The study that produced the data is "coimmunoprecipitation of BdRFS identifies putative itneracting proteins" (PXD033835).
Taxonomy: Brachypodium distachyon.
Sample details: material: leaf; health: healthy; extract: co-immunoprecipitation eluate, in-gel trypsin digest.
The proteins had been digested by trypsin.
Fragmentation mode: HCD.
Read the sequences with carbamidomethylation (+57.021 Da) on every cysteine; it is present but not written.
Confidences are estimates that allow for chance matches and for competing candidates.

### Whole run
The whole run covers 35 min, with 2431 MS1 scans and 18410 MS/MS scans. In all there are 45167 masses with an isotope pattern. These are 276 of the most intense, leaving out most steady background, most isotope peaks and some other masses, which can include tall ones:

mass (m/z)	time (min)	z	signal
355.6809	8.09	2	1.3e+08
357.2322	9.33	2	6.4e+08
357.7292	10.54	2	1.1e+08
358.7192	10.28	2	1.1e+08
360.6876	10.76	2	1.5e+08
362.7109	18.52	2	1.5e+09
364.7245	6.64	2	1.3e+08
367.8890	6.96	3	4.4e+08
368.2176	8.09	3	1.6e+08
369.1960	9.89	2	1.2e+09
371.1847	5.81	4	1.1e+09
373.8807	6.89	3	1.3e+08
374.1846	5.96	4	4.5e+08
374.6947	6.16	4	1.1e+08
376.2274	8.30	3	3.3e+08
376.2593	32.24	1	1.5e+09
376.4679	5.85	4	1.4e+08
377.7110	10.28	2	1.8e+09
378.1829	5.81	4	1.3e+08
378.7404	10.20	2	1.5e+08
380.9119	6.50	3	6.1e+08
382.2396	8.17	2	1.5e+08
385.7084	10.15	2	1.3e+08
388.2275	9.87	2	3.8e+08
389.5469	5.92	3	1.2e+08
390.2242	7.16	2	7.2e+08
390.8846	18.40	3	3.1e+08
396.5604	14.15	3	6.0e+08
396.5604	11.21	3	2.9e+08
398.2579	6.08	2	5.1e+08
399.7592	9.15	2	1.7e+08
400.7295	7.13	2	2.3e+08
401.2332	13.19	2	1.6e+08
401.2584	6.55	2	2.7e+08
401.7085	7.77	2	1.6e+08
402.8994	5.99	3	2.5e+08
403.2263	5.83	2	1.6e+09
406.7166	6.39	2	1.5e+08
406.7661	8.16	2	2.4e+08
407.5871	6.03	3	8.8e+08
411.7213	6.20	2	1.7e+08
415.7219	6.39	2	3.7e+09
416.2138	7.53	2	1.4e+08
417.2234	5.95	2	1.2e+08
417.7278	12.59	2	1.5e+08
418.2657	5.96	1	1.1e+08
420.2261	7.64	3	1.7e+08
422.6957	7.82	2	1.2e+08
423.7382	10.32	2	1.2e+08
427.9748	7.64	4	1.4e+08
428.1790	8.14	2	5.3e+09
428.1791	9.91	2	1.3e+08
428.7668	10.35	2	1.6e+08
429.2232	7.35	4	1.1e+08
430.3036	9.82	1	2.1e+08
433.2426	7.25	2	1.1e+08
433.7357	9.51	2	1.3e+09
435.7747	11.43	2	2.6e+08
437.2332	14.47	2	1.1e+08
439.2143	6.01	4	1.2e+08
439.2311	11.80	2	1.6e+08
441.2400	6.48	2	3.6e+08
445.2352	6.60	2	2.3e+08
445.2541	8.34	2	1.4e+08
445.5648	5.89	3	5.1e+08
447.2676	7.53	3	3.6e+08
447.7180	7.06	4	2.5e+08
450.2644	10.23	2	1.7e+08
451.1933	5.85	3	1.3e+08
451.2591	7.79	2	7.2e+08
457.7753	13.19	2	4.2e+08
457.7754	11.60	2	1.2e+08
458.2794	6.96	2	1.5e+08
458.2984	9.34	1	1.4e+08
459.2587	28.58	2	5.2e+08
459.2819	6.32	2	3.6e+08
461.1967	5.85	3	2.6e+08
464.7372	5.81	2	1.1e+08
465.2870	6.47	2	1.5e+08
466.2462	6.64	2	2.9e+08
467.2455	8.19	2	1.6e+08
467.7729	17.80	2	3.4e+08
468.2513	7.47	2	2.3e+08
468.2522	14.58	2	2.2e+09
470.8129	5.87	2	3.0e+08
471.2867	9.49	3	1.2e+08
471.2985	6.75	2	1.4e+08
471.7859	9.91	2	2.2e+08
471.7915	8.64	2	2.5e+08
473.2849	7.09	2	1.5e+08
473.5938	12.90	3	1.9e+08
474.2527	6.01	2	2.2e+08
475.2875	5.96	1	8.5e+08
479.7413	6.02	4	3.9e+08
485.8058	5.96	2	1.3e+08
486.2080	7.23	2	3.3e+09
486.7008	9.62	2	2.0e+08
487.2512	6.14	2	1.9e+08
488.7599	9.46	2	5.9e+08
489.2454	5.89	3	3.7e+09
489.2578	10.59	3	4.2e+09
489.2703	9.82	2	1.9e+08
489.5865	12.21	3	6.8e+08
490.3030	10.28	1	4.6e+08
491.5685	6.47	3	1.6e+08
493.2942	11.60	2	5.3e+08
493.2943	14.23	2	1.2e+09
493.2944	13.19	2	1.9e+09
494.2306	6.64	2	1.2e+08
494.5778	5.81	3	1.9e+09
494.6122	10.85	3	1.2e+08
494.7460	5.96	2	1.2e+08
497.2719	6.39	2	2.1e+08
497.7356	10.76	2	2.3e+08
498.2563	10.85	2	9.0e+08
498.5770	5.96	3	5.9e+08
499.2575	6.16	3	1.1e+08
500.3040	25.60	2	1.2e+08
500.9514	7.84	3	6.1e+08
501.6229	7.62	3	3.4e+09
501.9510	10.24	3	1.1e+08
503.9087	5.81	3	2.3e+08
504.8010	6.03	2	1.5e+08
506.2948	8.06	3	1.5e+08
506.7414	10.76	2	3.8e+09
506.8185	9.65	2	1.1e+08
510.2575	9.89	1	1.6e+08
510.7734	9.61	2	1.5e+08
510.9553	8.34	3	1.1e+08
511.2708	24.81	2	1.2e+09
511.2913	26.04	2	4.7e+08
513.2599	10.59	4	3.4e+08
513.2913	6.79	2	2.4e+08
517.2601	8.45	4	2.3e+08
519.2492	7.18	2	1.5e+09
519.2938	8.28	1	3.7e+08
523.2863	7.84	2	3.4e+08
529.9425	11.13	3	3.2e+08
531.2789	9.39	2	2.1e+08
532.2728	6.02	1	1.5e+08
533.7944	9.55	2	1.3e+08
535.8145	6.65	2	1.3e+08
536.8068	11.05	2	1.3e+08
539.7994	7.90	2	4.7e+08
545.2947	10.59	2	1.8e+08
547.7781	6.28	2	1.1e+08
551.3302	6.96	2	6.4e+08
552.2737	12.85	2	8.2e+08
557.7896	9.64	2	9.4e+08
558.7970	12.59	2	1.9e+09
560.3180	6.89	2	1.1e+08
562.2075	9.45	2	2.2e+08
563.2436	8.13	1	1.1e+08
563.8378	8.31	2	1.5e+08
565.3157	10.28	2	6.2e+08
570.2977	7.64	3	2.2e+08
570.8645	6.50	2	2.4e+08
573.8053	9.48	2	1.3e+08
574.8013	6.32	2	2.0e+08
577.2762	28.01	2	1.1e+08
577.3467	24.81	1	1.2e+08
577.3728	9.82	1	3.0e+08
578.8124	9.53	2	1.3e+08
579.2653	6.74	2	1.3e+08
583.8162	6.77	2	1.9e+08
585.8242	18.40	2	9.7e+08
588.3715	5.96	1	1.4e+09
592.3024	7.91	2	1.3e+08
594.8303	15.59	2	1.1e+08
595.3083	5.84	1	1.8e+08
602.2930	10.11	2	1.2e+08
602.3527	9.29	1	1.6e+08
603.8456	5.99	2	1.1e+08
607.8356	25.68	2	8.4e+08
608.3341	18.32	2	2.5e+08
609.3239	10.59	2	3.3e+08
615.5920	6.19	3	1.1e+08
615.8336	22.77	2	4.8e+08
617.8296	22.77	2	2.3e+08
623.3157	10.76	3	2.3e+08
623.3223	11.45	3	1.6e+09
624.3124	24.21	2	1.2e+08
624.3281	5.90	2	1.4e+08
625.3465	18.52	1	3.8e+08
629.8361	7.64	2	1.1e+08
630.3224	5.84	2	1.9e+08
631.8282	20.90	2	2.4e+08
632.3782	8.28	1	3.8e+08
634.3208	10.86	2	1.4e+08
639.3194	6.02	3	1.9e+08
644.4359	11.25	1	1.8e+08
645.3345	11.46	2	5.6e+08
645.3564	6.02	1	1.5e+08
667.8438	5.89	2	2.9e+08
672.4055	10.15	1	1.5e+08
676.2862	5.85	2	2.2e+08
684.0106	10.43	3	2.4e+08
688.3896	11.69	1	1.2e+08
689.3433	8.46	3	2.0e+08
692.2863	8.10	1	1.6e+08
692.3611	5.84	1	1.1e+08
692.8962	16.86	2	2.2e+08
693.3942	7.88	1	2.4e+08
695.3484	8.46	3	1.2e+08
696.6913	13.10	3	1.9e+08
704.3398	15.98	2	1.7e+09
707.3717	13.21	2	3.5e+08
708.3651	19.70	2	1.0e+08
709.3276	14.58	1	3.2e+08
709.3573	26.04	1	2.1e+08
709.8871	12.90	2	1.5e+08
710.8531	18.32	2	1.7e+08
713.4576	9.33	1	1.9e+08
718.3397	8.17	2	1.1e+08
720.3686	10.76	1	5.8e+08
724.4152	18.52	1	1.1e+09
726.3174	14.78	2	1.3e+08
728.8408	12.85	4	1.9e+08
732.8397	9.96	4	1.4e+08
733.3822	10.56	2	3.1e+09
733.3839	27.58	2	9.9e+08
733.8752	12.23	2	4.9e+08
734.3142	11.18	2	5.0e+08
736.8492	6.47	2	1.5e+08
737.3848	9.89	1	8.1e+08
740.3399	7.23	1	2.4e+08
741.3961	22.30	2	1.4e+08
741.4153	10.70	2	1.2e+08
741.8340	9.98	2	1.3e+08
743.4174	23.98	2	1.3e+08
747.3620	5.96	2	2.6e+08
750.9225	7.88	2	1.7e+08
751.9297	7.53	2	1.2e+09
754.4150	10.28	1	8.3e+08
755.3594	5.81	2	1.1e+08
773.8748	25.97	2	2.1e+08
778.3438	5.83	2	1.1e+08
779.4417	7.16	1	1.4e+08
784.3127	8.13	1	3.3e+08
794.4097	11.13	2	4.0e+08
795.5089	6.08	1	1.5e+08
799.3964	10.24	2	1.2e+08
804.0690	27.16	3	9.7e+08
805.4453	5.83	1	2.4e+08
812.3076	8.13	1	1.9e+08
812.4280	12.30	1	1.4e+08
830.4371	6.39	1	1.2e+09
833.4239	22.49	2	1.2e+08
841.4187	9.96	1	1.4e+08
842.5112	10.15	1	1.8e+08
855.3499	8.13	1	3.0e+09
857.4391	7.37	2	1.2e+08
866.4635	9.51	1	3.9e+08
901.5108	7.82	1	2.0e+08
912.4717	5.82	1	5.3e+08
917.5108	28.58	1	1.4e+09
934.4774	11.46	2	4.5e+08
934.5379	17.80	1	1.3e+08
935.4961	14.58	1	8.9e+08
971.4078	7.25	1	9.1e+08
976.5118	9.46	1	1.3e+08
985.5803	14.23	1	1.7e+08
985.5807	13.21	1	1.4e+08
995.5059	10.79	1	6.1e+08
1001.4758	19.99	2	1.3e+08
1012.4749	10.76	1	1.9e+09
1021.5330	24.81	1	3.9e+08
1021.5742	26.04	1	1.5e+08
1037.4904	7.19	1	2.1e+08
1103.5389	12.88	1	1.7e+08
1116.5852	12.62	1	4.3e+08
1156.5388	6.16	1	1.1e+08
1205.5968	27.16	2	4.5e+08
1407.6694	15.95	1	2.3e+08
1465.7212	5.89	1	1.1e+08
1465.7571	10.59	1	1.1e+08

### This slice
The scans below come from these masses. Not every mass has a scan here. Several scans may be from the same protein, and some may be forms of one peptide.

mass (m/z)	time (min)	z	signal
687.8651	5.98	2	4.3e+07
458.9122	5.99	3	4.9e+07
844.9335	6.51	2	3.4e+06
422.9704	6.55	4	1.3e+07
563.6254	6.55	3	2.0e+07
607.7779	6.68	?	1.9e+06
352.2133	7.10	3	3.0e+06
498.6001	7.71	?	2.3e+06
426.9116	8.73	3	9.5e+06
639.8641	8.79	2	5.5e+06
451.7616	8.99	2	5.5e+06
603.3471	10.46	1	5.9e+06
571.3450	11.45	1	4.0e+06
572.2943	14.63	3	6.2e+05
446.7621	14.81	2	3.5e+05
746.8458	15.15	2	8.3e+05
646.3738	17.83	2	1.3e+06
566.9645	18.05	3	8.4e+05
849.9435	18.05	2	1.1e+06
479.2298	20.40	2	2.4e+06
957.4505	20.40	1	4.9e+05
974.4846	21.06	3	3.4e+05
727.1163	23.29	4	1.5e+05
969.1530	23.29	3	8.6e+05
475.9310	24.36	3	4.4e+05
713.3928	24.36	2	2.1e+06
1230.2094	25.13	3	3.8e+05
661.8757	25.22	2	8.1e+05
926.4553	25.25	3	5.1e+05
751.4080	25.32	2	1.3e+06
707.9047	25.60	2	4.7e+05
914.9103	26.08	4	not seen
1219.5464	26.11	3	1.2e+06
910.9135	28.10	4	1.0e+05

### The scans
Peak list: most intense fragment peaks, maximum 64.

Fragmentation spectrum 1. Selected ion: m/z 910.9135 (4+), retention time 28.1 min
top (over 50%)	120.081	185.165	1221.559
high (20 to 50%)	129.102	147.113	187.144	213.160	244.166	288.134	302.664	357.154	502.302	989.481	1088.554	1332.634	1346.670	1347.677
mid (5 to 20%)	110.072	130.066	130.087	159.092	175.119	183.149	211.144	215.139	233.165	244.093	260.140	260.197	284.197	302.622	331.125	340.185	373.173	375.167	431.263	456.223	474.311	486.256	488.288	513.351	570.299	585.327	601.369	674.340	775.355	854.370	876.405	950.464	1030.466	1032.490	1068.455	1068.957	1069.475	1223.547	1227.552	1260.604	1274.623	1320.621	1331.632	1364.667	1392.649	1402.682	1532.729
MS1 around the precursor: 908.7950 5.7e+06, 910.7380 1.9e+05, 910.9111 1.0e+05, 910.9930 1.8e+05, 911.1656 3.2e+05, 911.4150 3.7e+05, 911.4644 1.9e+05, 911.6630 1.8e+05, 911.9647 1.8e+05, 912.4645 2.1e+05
Interpretation: VISGEVDQSDQSFLDDDQMEAGWVLTCHAYPK
How sure: 0.90
Peak assignments: y1 (147.113) | y2 (244.166) | y6 (775.355) | y7 (876.405) | y8 (989.481) | y9 (1088.554) | y10 (1274.623) | y12 (1402.682) | y18++ (1068.455) | b2 (213.160) | b5 (486.256) | b6 (585.327) | b10 (1030.466) | b13 (1392.649) | y1-H2O (129.102) | y1-NH3 (130.087) | b12-H2O (1227.552) | a2 (185.165) | int(DQS) (331.125) | int(SGEV) (373.173) | int(LTC) (375.167) | immonium H (110.072) | immonium F (120.081) | immonium W (159.092) | y18++ 13C (1068.957)

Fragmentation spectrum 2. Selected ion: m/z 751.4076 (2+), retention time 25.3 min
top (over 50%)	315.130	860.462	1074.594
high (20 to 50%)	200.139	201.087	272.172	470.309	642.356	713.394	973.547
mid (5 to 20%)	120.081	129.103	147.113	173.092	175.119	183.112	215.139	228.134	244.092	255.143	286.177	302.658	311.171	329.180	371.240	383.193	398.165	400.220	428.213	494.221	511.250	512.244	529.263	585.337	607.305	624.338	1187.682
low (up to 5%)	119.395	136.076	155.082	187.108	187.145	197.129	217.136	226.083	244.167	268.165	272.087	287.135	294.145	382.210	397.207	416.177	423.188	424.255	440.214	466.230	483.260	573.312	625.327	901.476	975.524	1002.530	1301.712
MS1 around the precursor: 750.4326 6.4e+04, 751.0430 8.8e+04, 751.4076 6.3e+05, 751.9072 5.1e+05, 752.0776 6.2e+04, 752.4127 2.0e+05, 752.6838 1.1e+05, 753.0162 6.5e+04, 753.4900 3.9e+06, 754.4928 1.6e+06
Interpretation: AENITIFAGDVVPR
How sure: 0.99
Peak assignments: y1 (175.119) | y2 (272.172) | y3 (371.240) | y4 (470.309) | y5 (585.337) | y7 (713.394) | y9 (973.547) | y10 (1074.594) | y11 (1187.682) | y12 (1301.712) | b2 (201.087) | b3 (315.130) | b4 (428.213) | b5 (529.263) | y2-NH3 (255.143) | b5-H2O (511.250) | b6-H2O (624.338) | a2 (173.092) | a3 (287.135) | a4 (400.220) | int(IT-CO) (187.145) | int(VP) (197.129) | int(NI-CO) (200.139) | int(IT) (215.139) | int(EN-H2O) (226.083) | int(NI) (228.134) | int(EN) (244.092) | int(NIT-H2O) (311.171) | int(NIT) (329.180) | immonium F (120.081)

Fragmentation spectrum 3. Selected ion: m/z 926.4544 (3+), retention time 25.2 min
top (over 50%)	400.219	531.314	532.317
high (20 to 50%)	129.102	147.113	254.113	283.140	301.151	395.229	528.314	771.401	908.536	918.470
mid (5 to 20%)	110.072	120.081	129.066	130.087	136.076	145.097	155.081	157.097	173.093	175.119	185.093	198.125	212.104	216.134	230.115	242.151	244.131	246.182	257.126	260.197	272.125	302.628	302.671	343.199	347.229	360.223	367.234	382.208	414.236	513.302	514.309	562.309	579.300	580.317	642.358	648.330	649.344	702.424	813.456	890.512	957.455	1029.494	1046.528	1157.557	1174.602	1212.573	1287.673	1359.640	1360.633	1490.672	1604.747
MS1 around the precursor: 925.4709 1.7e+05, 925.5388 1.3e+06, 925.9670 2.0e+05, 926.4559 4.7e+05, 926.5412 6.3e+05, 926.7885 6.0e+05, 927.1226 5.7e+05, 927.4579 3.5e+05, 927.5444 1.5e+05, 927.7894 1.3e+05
Interpretation: ATQLYENHPSAFMLQQFENPANVK
How sure: 0.99
Peak assignments: y1 (147.113) | y2 (246.182) | y3 (360.223) | y4++ (216.134) | y5 (528.314) | y6 (642.358) | y7 (771.401) | y8 (918.470) | y9 (1046.528) | y11 (1287.673) | b2 (173.093) | b3 (301.151) | b4 (414.236) | b11 (1212.573) | b12 (1359.640) | b13 (1490.672) | y1-H2O (129.102) | y1-NH3 (130.087) | y3-NH3 (343.199) | y9-NH3 (1029.494) | y10-NH3 (1157.557) | b2-H2O (155.081) | b3-H2O (283.140) | a2 (145.097) | int(PANV) (382.208) | immonium H (110.072) | immonium F (120.081) | immonium Y (136.076) | b12 13C (1360.633)

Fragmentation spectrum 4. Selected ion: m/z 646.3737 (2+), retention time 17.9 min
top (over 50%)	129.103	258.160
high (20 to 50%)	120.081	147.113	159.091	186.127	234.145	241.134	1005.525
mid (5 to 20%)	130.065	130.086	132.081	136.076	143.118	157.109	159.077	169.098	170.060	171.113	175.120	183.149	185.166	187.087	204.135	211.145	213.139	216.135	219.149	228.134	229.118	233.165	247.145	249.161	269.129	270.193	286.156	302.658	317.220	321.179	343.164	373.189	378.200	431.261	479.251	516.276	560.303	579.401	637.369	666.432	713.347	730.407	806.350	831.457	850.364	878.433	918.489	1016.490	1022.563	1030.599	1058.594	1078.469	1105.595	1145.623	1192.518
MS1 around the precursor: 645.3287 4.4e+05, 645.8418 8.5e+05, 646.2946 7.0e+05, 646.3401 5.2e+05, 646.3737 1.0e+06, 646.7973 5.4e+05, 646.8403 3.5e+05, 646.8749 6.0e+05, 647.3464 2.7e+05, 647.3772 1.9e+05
Interpretation: RIPLVSFTGSSK
How sure: 0.99
Peak assignments: y1 (147.113) | y2 (234.145) | y3 (321.179) | y4 (378.200) | y5 (479.251) | y7 (713.347) | y10 (1022.563) | b2 (270.193) | b5 (579.401) | b6 (666.432) | b10 (1058.594) | b11 (1145.623) | y1-H2O (129.103) | y1-NH3 (130.086) | y2-H2O (216.135) | y10-NH3 (1005.525) | parent-H2O++ (637.369) | immonium F (120.081)
Apparently also in the isolation window: WVSSTGIENIGK, 2+, precursor 645.84. Ions: y2 (204.135) | b2 (286.156) | y3 (317.220) | b3 (373.189) | y4 (431.261) | y5 (560.303) | y7 (730.407) | y8 (831.457) | y9 (918.489)

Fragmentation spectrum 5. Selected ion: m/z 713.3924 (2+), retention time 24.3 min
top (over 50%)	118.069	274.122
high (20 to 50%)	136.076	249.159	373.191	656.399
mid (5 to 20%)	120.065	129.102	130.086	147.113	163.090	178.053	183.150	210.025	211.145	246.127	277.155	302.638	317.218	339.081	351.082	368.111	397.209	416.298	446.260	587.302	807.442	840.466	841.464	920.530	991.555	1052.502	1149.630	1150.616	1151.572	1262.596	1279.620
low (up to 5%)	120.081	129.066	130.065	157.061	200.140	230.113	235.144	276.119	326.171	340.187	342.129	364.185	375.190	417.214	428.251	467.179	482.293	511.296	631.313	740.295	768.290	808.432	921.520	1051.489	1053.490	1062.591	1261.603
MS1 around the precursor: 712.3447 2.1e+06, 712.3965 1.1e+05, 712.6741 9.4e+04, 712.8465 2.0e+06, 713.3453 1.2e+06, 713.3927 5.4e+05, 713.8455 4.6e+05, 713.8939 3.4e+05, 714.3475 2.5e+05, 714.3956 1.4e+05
Interpretation: YLSAALFEDLRK
How sure: 0.99
Peak assignments: y1 (147.113) | y3 (416.298) | y6 (807.442) | y7 (920.530) | y8 (991.555) | y9 (1062.591) | y10 (1149.630) | b2 (277.155) | b3 (364.185) | y1-H2O (129.102) | y1-NH3 (130.086) | b4-H2O (417.214) | a2 (249.159) | int(SAA) (230.113) | immonium F (120.081) | immonium Y (136.076)

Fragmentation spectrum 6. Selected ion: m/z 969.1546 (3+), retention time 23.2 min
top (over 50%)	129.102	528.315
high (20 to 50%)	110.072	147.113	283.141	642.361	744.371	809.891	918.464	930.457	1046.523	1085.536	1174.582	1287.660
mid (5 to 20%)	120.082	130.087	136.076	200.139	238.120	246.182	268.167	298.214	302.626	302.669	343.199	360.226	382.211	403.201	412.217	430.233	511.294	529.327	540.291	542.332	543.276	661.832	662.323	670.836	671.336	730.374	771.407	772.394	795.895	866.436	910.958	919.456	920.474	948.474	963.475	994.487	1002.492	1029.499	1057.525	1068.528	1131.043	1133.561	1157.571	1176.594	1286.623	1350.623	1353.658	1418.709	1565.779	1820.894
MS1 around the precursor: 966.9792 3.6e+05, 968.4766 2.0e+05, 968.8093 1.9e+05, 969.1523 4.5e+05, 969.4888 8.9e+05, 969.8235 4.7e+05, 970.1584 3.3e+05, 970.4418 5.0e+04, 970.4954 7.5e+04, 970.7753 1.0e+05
Relative to scan 3, the neutral mass is about 128.10 Da heavier. Recurring here: that scan's y2, y3, y5, y6, y7, y8, y9 and y11. Shifted by that mass: that scan's b4 to 542.332 (b5 here).
Interpretation: KATQLYENHPSAFMLQQFENPANVK
How sure: 0.99
Peak assignments: y1 (147.113) | y2 (246.182) | y3 (360.226) | y5 (528.315) | y6 (642.361) | y7 (771.407) | y8 (918.464) | y9 (1046.523) | y10 (1174.582) | y11 (1287.660) | y12 (1418.709) | y13 (1565.779) | y16 (1820.894) | y16++ (910.958) | y23++ (1353.658) | b2 (200.139) | b5 (542.332) | b8 (948.474) | b9 (1085.536) | b9++ (543.276) | b12++ (670.836) | b13++ (744.371) | b14++ (809.891) | b15++ (866.436) | b16++ (930.457) | b17++ (994.487) | y1-H2O (129.102) | y1-NH3 (130.087) | y3-NH3 (343.199) | y5-NH3 (511.294) | y9-NH3 (1029.499) | y10-NH3 (1157.571) | b4-NH3 (412.217) | b9-NH3 (1068.528) | b12-H2O++ (661.832) | b12-NH3++ (662.323) | parent-NH3+++ (963.475) | int(NPA) (283.141) | int(PANV) (382.211) | int(PSAF) (403.201) | immonium H (110.072) | immonium F (120.082) | immonium Y (136.076) | b12++ 13C (671.336)

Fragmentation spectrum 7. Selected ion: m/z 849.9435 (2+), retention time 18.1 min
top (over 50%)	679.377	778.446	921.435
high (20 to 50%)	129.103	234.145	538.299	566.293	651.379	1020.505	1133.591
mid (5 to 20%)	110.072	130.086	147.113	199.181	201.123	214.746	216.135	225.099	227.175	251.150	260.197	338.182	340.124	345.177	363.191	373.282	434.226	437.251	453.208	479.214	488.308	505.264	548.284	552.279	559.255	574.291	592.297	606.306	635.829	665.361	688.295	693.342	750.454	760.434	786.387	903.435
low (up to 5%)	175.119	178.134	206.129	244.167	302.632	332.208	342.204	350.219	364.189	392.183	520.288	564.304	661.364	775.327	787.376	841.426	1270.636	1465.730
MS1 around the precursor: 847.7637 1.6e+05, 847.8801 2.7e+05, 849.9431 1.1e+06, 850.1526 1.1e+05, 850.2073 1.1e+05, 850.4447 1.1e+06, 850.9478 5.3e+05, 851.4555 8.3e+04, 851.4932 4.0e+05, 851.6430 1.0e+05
Interpretation: LLDSHLVPMSTAAESK
How sure: 0.99
Peak assignments: y1 (147.113) | y2 (234.145) | y3 (363.191) | y4 (434.226) | y5 (505.264) | y6 (606.306) | y7 (693.342) | y9 (921.435) | y10 (1020.505) | y11 (1133.591) | y12 (1270.636) | y12++ (635.829) | b2 (227.175) | b3 (342.204) | b5 (566.293) | b6 (679.377) | b7 (778.446) | b14 (1465.730) | y1-H2O (129.103) | y1-NH3 (130.086) | y2-H2O (216.135) | y3-H2O (345.177) | y9-H2O (903.435) | b5-H2O (548.284) | b6-H2O (661.364) | b7-H2O (760.434) | a2 (199.181) | a5 (538.299) | a6 (651.379) | a7 (750.454) | parent-NH3++ (841.426) | int(SH) (225.099) | int(HL) (251.150) | int(SHL) (338.182) | int(DSH) (340.124) | int(HLV) (350.219) | int(SHLV) (437.251) | int(LDSH) (453.208) | int(PMSTAA) (559.255) | immonium H (110.072)

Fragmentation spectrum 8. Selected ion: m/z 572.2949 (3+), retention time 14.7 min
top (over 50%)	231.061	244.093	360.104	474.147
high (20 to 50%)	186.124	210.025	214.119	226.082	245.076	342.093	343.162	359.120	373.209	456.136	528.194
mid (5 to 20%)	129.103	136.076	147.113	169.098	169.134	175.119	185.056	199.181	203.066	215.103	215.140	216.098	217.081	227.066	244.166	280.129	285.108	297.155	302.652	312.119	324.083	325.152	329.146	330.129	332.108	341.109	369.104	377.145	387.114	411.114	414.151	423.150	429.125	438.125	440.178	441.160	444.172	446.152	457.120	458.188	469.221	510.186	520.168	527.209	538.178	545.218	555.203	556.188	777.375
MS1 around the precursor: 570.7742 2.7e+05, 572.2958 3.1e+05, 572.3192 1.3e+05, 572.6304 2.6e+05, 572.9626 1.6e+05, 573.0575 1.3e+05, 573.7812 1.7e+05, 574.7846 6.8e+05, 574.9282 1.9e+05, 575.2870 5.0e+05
Interpretation: LLDSHLVPM[+15.9949]STAAESK
How sure: 0.60
Peak assignments: y1 (147.113) | y9++ (469.221) | y1-H2O (129.103) | a2 (199.181)

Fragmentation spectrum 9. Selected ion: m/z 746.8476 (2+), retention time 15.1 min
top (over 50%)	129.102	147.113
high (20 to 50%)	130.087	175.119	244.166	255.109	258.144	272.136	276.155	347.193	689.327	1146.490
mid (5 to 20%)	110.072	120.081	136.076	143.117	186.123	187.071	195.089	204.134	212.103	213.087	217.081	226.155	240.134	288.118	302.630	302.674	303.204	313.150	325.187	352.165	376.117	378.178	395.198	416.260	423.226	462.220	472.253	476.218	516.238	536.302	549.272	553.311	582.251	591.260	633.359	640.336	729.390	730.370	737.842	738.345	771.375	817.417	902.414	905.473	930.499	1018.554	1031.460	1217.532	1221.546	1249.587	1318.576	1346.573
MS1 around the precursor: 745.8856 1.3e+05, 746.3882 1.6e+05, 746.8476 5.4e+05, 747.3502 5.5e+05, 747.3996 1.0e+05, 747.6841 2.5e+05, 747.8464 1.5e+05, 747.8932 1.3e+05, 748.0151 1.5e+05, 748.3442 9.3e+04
Interpretation: DRPAISMMEDAEK
How sure: 0.99
Peak assignments: y1 (147.113) | y2 (276.155) | y3 (347.193) | y4 (462.220) | y5 (591.260) | y11 (1221.546) | y12++ (689.327) | b2 (272.136) | b5 (553.311) | b6 (640.336) | b7 (771.375) | b8 (902.414) | b9 (1031.460) | b9++ (516.238) | b10 (1146.490) | b11 (1217.532) | b12 (1346.573) | y1-H2O (129.102) | y1-NH3 (130.087) | y2-H2O (258.144) | b2-NH3 (255.109) | b3-NH3 (352.165) | a12 (1318.576) | parent-H2O++ (737.842) | int(DA) (187.071) | int(MED) (376.117) | parent-H2O++ 13C (738.345)

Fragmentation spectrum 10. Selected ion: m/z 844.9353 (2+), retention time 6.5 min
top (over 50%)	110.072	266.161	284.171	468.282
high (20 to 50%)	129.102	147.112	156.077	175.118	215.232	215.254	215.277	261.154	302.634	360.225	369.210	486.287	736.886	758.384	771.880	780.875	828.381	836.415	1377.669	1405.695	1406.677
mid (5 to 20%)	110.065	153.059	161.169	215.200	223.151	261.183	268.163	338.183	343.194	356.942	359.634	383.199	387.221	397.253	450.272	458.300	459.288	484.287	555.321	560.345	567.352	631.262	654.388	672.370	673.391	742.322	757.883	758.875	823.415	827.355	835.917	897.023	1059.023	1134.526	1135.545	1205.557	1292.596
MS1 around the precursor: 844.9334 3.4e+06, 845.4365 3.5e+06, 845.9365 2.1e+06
Interpretation: TDEERKEFVASLHK
How sure: 0.99
Peak assignments: y1 (147.112) | y2 (284.171) | y3 (397.253) | y4 (484.287) | y5 (555.321) | y6 (654.388) | y11++ (672.370) | y12++ (736.886) | b5 (631.262) | b9 (1134.526) | b10 (1205.557) | b11 (1292.596) | b12 (1405.695) | b13++ (771.880) | y1-H2O (129.102) | y2-H2O (266.161) | b6-NH3 (742.322) | parent-H2O++ (835.917) | parent-NH3++ (836.415) | immonium H (110.072)

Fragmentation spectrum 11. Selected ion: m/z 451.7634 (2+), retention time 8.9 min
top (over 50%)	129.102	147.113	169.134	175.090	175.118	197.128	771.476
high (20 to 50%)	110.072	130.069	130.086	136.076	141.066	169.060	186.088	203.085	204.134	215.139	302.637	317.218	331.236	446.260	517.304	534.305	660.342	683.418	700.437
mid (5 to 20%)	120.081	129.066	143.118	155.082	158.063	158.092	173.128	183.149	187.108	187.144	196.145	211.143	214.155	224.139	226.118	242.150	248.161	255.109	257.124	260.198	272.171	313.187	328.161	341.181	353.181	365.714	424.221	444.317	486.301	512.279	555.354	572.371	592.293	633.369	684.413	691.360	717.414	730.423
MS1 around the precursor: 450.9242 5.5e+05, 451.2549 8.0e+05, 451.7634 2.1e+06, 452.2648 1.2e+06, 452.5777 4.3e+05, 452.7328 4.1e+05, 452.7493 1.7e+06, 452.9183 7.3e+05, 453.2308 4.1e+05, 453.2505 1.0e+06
Interpretation: MAQQLALK
How sure: 0.99
Peak assignments: y1 (147.113) | y2 (260.198) | y3 (331.236) | y4 (444.317) | y5 (572.371) | y6 (700.437) | y7 (771.476) | b2 (203.085) | y1-H2O (129.102) | y1-NH3 (130.086) | y5-NH3 (555.354) | y6-NH3 (683.418) | a2 (175.090) | int(QLA) (313.187) | int(AQQ) (328.161)

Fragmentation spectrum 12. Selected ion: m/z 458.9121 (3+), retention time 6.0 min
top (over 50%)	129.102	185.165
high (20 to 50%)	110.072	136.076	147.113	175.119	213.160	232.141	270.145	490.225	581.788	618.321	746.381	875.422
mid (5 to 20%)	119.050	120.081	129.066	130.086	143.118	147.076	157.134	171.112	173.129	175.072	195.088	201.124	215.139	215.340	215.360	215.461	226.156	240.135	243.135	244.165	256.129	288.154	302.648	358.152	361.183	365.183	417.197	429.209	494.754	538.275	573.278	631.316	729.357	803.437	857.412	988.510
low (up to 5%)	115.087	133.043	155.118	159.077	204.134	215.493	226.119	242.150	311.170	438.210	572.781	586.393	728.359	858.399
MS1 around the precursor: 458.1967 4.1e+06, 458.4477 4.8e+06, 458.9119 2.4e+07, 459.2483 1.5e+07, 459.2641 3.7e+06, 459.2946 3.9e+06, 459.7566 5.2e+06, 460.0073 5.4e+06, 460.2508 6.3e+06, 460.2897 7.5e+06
Interpretation: IVSSIEQKEEGR
How sure: 0.99
Peak assignments: y1 (175.119) | y2 (232.141) | y3 (361.183) | y4 (490.225) | y5 (618.321) | y6 (746.381) | y7 (875.422) | y7++ (438.210) | y8 (988.510) | y8++ (494.754) | y9++ (538.275) | y10++ (581.788) | y11++ (631.316) | b2 (213.160) | y6-NH3 (729.357) | y6-NH3++ (365.183) | y7-H2O (857.412) | y7-NH3 (858.399) | y7-H2O++ (429.209) | y10-H2O++ (572.781) | y10-NH3++ (573.278) | a2 (185.165) | int(SS-CO) (147.076) | int(SI-CO) (173.129) | int(SS) (175.072) | int(SI) (201.124) | int(IE-CO) (215.139) | int(IE) (243.135) | int(SSI-H2O) (270.145) | int(SSI) (288.154) | int(SSIE) (417.197)

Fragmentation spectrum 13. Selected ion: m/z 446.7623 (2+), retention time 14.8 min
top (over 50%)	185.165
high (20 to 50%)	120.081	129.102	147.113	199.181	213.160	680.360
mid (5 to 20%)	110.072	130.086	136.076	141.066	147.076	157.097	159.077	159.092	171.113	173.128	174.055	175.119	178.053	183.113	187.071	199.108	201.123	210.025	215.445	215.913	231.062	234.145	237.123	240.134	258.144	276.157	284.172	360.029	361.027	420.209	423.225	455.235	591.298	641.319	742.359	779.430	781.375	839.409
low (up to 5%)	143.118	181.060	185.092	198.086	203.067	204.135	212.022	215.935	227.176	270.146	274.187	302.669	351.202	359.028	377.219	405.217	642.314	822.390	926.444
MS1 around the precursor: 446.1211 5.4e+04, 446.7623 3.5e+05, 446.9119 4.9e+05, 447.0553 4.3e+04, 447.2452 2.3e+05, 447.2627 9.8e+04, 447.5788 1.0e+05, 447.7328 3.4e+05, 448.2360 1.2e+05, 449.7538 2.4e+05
Interpretation: IVASVFEK
How sure: 0.99
Peak assignments: y1 (147.113) | y2 (276.157) | y3 (423.225) | y6 (680.360) | y7 (779.430) | b2 (213.160) | y1-H2O (129.102) | y1-NH3 (130.086) | y2-H2O (258.144) | y3-H2O (405.217) | a2 (185.165) | immonium F (120.081)
Apparently also in the isolation window: VLISSPTWGNHK, 3+, precursor 446.91. Ions: y2 (284.172) | y4 (455.235) | y5 (641.319) | y6 (742.359) | y8 (926.444)

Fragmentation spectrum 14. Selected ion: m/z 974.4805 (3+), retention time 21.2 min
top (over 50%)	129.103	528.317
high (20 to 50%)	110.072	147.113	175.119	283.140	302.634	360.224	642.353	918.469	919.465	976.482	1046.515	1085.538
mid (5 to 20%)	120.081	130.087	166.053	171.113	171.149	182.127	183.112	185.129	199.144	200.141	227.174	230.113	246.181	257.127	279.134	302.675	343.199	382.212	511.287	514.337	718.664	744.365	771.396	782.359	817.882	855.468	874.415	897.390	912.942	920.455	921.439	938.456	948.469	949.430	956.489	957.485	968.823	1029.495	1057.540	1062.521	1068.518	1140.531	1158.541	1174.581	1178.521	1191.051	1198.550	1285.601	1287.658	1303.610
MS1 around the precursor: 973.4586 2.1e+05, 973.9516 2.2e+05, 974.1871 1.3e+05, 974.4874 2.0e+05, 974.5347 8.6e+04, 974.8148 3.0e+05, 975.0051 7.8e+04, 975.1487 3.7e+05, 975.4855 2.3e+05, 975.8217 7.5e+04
Against scan 6, this peptide measures about 15.98 Da heavier. The peaks in common include scan 6's y3, y5, y6, y7, y8, y9, y10 and y11. Shifted by that mass, divided by the ion's charge: scan 6's b14++ to 817.882, b15++ to 874.415, b16++ to 938.456.
Interpretation: KATQLYENHPSAFM[+15.9949]LQQFENPANVK
How sure: 0.99
Peak assignments: y1 (147.113) | y2 (246.181) | y3 (360.224) | y5 (528.317) | y6 (642.353) | y7 (771.396) | y8 (918.469) | y9 (1046.515) | y10 (1174.581) | y11 (1287.658) | b2 (200.141) | b8 (948.469) | b9 (1085.538) | b13++ (744.365) | b14++ (817.882) | b15++ (874.415) | b16++ (938.456) | b19++ (1140.531) | y1-H2O (129.103) | y1-NH3 (130.087) | y3-NH3 (343.199) | y5-NH3 (511.287) | y9-NH3 (1029.495) | b2-H2O (182.127) | b2-NH3 (183.112) | b9-NH3 (1068.518) | a9 (1057.540) | parent-NH3+++ (968.823) | int(TQ) (230.113) | int(NPA) (283.140) | immonium H (110.072) | immonium F (120.081) | y8 13C (919.465)

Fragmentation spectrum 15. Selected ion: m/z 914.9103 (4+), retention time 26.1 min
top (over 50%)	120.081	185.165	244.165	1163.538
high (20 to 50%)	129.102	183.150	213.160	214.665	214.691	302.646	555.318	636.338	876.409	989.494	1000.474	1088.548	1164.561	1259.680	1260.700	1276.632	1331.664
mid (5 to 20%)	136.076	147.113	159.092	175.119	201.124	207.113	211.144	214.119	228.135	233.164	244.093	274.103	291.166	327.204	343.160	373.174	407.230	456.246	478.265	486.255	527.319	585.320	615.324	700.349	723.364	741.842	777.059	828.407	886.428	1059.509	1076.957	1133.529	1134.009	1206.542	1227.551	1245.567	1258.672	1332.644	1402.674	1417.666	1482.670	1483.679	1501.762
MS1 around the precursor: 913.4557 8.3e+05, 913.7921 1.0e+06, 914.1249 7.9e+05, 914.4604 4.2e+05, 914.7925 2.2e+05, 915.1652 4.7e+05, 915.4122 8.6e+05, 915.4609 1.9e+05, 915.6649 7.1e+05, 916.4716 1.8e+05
Relative to scan 1, this peptide measures about 15.99 Da heavier. Shared peaks include that scan's b5, b6, y1, y2, y7, y8, y9 and y12.
Interpretation: VISGEVDQSDQSFLDDDQM[+15.9949]EAGWVLTCHAYPK
How sure: 0.99
Peak assignments: y1 (147.113) | y2 (244.165) | y3 (407.230) | y4 (478.265) | y5 (615.324) | y7 (876.409) | y8 (989.494) | y9 (1088.548) | y11 (1331.664) | y12 (1402.674) | y20++ (1206.542) | b2 (213.160) | b5 (486.255) | b6 (585.320) | b7 (700.349) | b8 (828.407) | b12 (1245.567) | y1-H2O (129.102) | b12-H2O (1227.551) | a2 (185.165) | int(IS) (201.124) | int(DQ) (244.093) | int(SGE) (274.103) | int(VDQ) (343.160) | int(SGEV) (373.174) | immonium F (120.081) | immonium Y (136.076) | immonium W (159.092)

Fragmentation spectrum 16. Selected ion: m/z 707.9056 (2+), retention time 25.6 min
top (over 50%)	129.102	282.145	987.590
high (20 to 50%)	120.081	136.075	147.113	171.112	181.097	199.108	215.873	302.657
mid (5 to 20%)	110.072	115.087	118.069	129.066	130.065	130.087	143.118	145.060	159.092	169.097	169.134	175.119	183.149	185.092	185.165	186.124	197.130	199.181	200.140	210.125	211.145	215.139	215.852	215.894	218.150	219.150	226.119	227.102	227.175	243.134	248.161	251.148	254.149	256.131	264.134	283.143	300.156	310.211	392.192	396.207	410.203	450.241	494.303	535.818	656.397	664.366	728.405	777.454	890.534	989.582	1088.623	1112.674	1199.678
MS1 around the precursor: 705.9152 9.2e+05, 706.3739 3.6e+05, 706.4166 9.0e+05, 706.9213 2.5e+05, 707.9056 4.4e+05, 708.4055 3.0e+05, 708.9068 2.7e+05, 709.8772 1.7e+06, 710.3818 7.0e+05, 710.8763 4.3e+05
Interpretation: GAPTTPLITIAMTK
How sure: 0.99
Peak assignments: y1 (147.113) | y2 (248.161) | y4 (450.241) | y6 (664.366) | y7 (777.454) | y8 (890.534) | y9 (987.590) | y9++ (494.303) | b2 (129.066) | b3 (226.119) | y1-H2O (129.102) | y1-NH3 (130.087) | y10-H2O++ (535.818) | b5-H2O (410.203) | int(PTT-H2O) (282.145) | int(PTT) (300.156)

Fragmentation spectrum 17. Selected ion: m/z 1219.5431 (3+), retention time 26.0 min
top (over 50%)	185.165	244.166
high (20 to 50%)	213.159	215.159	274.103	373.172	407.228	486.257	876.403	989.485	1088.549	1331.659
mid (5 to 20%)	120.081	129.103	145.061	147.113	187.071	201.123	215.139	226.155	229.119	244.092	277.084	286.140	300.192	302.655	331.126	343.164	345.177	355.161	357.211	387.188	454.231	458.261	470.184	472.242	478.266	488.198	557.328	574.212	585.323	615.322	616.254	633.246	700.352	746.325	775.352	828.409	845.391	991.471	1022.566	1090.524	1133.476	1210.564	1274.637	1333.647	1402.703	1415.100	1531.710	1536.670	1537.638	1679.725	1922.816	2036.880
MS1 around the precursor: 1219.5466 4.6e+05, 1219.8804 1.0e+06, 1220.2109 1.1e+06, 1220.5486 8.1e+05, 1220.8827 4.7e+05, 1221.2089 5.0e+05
Same neutral mass as scan 15, at another charge and at about the same time. The peaks in common include scan 15's y3, y4, y5, y7, y8, y9, y11 and y12.
Interpretation: VISGEVDQSDQSFLDDDQM[+15.9949]EAGWVLTCHAYPK
How sure: 0.99
Peak assignments: y1 (147.113) | y2 (244.166) | y3 (407.228) | y4 (478.266) | y5 (615.322) | y6 (775.352) | y7 (876.403) | y8 (989.485) | y9 (1088.549) | y10 (1274.637) | y11 (1331.659) | y12 (1402.703) | y17 (2036.880) | y24++ (1415.100) | b2 (213.159) | b3 (300.192) | b4 (357.211) | b5 (486.257) | b6 (585.323) | b7 (700.352) | b8 (828.409) | y1-H2O (129.103) | y2-H2O (226.155) | a2 (185.165) | a5 (458.261) | a6 (557.328) | int(SG) (145.061) | int(GE) (187.071) | int(IS) (201.123) | int(LT) (215.139) | int(EV) (229.119) | int(DQ) (244.092) | int(SGE) (274.103) | int(M[+15.9949]E) (277.084) | int(GEV) (286.140) | int(DQS) (331.126) | int(SGEV) (373.172) | int(ISGE) (387.188) | int(TCHA) (470.184) | immonium F (120.081)

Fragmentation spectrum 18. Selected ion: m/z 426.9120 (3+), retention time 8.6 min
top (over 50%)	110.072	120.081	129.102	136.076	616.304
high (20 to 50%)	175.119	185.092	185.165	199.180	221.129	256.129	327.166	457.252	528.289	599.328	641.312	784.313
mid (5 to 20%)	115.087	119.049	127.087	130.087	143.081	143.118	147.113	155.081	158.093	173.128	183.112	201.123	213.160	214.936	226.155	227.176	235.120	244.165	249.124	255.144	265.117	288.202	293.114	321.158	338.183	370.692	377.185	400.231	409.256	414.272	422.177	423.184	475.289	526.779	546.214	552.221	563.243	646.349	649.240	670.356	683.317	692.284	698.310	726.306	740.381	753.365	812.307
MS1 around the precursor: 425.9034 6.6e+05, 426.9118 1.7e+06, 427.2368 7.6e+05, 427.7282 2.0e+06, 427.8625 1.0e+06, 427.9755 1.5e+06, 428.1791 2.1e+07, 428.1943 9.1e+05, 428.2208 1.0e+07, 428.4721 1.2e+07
Interpretation: LIVTVHPSAGER
How sure: 0.90
Peak assignments: y1 (175.119) | y6 (616.304) | y7 (753.365) | y7++ (377.185) | y10++ (526.779) | b2 (227.176) | y1-NH3 (158.093) | a2 (199.180) | int(PSA) (256.129) | int(TVH) (338.183) | immonium H (110.072)

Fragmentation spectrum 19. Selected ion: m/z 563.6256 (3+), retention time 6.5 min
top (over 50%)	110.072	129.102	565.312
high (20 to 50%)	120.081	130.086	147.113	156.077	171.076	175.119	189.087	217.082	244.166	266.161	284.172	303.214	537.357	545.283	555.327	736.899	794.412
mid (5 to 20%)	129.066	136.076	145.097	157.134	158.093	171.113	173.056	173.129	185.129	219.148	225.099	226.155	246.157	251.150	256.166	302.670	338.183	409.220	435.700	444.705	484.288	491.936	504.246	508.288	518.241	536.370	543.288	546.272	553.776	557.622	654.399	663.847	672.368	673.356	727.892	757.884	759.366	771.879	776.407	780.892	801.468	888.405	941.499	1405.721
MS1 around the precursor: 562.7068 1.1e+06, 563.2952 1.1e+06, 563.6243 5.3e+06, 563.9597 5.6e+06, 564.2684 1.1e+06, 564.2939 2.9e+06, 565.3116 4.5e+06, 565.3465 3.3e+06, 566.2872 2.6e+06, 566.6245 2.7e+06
Same neutral mass as scan 10, at another charge and at about the same time. The peaks in common include that scan's b13++, y1, y2, y4, y5, y6, y11++ and y12++.
Interpretation: TDEERKEFVASLHK
How sure: 0.99
Peak assignments: y1 (147.113) | y2 (284.172) | y4 (484.288) | y5 (555.327) | y6 (654.399) | y7 (801.468) | y11++ (672.368) | y12++ (736.899) | y13++ (794.412) | b2 (217.082) | b6 (759.366) | b7 (888.405) | b7++ (444.705) | b8++ (518.241) | b13++ (771.879) | y1-H2O (129.102) | y1-NH3 (130.086) | y2-H2O (266.161) | y12-H2O++ (727.892) | b7-H2O++ (435.700) | a2 (189.087) | parent-H2O+++ (557.622) | int(VA) (171.113) | int(LH) (251.150) | int(SLH) (338.183) | int(ASLH) (409.220) | int(EERK) (543.288) | immonium H (110.072) | immonium F (120.081)

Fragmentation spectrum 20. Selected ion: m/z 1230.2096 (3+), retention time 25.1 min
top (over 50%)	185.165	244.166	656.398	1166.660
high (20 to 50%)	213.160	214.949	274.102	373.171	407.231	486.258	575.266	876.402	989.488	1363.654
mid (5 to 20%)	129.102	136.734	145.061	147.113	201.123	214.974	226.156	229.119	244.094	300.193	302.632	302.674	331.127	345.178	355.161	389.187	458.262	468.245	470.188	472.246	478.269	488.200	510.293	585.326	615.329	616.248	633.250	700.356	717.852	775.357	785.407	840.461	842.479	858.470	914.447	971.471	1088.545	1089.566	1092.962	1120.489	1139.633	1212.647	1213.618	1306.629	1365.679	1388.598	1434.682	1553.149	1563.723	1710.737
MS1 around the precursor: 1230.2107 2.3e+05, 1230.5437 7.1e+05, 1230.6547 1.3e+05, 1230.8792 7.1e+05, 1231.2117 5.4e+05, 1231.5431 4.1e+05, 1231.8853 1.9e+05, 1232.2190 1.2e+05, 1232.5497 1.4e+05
Against scan 15, this peptide measures about 31.99 Da heavier. Shared peaks include that scan's y1, y2, y3, y4, y5, y7, y8 and y9. Moved by the same mass: that scan's y11 to 1363.654, y12 to 1434.682.
Interpretation: VISGEVDQSDQSFLDDDQM[+15.9949]EAGW[+31.9898]VLTCHAYPK
How sure: 0.90
Peak assignments: y1 (147.113) | y2 (244.166) | y3 (407.231) | y4 (478.269) | y5 (615.329) | y6 (775.357) | y7 (876.402) | y8 (989.488) | y9 (1088.545) | y10 (1306.629) | y11 (1363.654) | y12 (1434.682) | y12++ (717.852) | y13 (1563.723) | y14 (1710.737) | b2 (213.160) | b3 (300.193) | b5 (486.258) | b6 (585.326) | b7 (700.356) | y1-H2O (129.102) | y2-H2O (226.156) | y8-H2O (971.471) | b5-H2O (468.245) | a2 (185.165) | a5 (458.262) | int(SGE) (274.102) | int(DQS) (331.127) | int(SGEV) (373.171)

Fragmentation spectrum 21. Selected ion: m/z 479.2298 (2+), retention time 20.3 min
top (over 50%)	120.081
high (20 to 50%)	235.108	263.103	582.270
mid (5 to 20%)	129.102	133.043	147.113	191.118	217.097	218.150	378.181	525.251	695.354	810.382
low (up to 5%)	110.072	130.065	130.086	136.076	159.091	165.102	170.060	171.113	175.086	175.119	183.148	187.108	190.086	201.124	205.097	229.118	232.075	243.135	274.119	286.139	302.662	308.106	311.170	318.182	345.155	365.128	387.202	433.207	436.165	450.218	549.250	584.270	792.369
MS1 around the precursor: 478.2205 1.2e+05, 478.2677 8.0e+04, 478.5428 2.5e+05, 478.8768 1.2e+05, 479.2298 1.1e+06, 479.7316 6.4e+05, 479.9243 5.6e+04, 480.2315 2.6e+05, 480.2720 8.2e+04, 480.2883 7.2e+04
Interpretation: FDLGFCAK
How sure: 0.99
Peak assignments: y1 (147.113) | y2 (218.150) | y3 (378.181) | y4 (525.251) | y5 (582.270) | y6 (695.354) | y7 (810.382) | b2 (263.103) | b4 (433.207) | y1-H2O (129.102) | y1-NH3 (130.086) | y2-NH3 (201.124) | y7-H2O (792.369) | a2 (235.108) | int(LG) (171.113) | int(GF) (205.097) | int(DL) (229.118) | int(CA) (232.075) | int(DLG) (286.139) | int(FC) (308.106) | int(LGF) (318.182) | int(GFC) (365.128) | int(GFCA) (436.165) | immonium F (120.081) | immonium C(cam) (133.043)

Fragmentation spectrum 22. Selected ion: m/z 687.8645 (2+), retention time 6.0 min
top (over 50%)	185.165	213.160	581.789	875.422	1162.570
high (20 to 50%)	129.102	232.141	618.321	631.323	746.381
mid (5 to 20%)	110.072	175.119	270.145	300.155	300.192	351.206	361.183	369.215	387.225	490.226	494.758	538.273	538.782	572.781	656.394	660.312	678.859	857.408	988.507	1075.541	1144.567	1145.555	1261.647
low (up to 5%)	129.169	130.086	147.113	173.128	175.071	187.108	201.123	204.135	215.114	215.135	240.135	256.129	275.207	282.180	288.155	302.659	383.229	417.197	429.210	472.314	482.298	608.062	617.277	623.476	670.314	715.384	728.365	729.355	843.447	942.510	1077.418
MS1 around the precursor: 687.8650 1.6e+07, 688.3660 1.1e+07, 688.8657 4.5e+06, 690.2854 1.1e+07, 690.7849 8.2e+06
The same neutral mass as scan 12, in a different charge state and at about the same time. The peaks in common include that scan's y5, y6, y7, y8, y8++, y9++, y10++ and y11++.
Interpretation: IVSSIEQKEEGR
How sure: 0.99
Peak assignments: y1 (175.119) | y2 (232.141) | y3 (361.183) | y4 (490.226) | y5 (618.321) | y6 (746.381) | y7 (875.422) | y8 (988.507) | y8++ (494.758) | y9 (1075.541) | y9++ (538.273) | y10 (1162.570) | y10++ (581.789) | y11 (1261.647) | y11++ (631.323) | b2 (213.160) | b3 (300.192) | b4 (387.225) | y2-NH3 (215.114) | y6-H2O (728.365) | y6-NH3 (729.355) | y7-H2O (857.408) | y7-H2O++ (429.210) | y10-H2O (1144.567) | y10-H2O++ (572.781) | b3-H2O (282.180) | b4-H2O (369.215) | b5-H2O (482.298) | a2 (185.165) | parent-H2O++ (678.859) | int(SI-CO) (173.128) | int(SS) (175.071) | int(VS) (187.108) | int(SI) (201.123) | int(SSI-H2O) (270.145) | int(SSI) (288.155) | int(SSIE) (417.197)

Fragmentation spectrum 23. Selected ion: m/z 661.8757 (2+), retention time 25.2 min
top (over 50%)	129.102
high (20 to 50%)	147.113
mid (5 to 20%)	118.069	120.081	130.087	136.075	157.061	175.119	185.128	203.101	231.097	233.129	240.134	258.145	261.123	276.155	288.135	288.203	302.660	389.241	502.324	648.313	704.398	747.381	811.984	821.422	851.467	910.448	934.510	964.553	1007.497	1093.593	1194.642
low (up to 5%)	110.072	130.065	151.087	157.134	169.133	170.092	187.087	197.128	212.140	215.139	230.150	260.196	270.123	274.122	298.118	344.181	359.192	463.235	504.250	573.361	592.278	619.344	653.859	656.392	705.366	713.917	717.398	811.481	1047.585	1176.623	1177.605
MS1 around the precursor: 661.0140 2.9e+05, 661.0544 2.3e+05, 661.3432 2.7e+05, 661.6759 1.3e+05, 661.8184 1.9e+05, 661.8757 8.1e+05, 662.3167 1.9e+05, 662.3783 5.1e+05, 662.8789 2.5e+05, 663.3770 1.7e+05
Interpretation: KTELFMALIEK
How sure: 0.99
Peak assignments: y1 (147.113) | y2 (276.155) | y3 (389.241) | y4 (502.324) | y5 (573.361) | y6 (704.398) | y7 (851.467) | y8 (964.553) | y9 (1093.593) | y10 (1194.642) | b2 (230.150) | b3 (359.192) | b5 (619.344) | b7 (821.422) | b8 (934.510) | b9 (1047.585) | b10 (1176.623) | y1-H2O (129.102) | y1-NH3 (130.087) | y2-H2O (258.145) | y10-NH3 (1177.605) | b2-H2O (212.140) | int(TEL) (344.181) | int(LFMA) (463.235) | immonium F (120.081)

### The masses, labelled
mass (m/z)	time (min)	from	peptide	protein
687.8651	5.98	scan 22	IVSSIEQKEEGR	GF14b
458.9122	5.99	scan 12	IVSSIEQKEEGR	GF14b
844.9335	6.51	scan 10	TDEERKEFVASLHK	Uncharacterized protein (I1GYI2)
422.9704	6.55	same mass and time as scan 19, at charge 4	TDEERKEFVASLHK	Uncharacterized protein (I1GYI2)
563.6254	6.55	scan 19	TDEERKEFVASLHK	Uncharacterized protein (I1GYI2)
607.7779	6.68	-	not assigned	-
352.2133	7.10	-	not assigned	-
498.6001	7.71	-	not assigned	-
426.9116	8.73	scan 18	LIVTVHPSAGER	Cysteine synthase (I1IVG1)
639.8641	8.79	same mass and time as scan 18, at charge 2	LIVTVHPSAGER	Cysteine synthase (I1IVG1)
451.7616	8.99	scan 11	MAQQLALK	Cysteine synthase (I1IVG1)
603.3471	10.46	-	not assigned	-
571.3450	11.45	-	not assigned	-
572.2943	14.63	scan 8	LLDSHLVPM[+15.9949]STAAESK (uncertain)	GF14b, if the peptide is right
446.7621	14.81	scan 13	IVASVFEK	aldehyde dehydrogenase (NAD(+)) (A0A0Q3EVR2)
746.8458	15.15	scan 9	DRPAISMMEDAEK	Cysteine synthase (I1IVG1)
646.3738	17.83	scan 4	RIPLVSFTGSSK	aldehyde dehydrogenase (NAD(+)) (A0A0Q3EVR2)
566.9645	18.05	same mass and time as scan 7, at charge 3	LLDSHLVPMSTAAESK	GF14b
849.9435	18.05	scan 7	LLDSHLVPMSTAAESK	GF14b
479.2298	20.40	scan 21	FDLGFCAK	Uncharacterized protein (I1GYI2)
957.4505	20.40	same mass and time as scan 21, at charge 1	FDLGFCAK	Uncharacterized protein (I1GYI2)
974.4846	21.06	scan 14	KATQLYENHPSAFM[+15.9949]LQQFENPANVK	Cysteine synthase (I1IVG1)
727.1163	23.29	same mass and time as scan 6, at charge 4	KATQLYENHPSAFMLQQFENPANVK	Cysteine synthase (I1IVG1)
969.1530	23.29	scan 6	KATQLYENHPSAFMLQQFENPANVK	Cysteine synthase (I1IVG1)
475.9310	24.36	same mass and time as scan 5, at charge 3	YLSAALFEDLRK	Cysteine synthase (I1IVG1)
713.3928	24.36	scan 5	YLSAALFEDLRK	Cysteine synthase (I1IVG1)
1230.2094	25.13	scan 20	VISGEVDQSDQSFLDDDQM[+15.9949]EAGW[+31.9898]VLTCHAYPK	Ferredoxin (I1I0B2)
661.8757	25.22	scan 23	KTELFMALIEK	Uncharacterized protein (I1GYI2)
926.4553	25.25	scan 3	ATQLYENHPSAFMLQQFENPANVK	Cysteine synthase (I1IVG1)
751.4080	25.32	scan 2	AENITIFAGDVVPR	Uncharacterized protein (I1GYI2)
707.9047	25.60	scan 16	GAPTTPLITIAMTK	aldehyde dehydrogenase (NAD(+)) (A0A0Q3EVR2)
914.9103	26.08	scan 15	VISGEVDQSDQSFLDDDQM[+15.9949]EAGWVLTCHAYPK	Ferredoxin (I1I0B2)
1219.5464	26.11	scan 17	VISGEVDQSDQSFLDDDQM[+15.9949]EAGWVLTCHAYPK	Ferredoxin (I1I0B2)
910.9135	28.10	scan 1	VISGEVDQSDQSFLDDDQMEAGWVLTCHAYPK	Ferredoxin (I1I0B2)

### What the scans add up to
- Scans 2, 10, 19, 21 and 23: 4 peptides of Uncharacterized protein (LOC100823444, I1GYI2). These scans cover residues 147-160, 162-172, 219-232 and 305-312 of its 320 residues.
- Scans 3, 5, 6, 9, 11, 14 and 18: 6 peptides of Cysteine synthase (LOC100835065, I1IVG1). These scans cover residues 101-113, 185-209, 308-315 and 344-367 of its 378 residues.
- Scans 4, 13 and 16: 3 peptides of aldehyde dehydrogenase (NAD(+)) (LOC100831288, A0A0Q3EVR2). These scans cover residues 190-211 and 237-248 of its 509 residues.
- Scans 7, 12 and 22: 2 peptides of GF14b protein (GF14b, I1I791). These scans cover residues 63-74 and 104-119 of its 256 residues. Scan 8 may belong here too.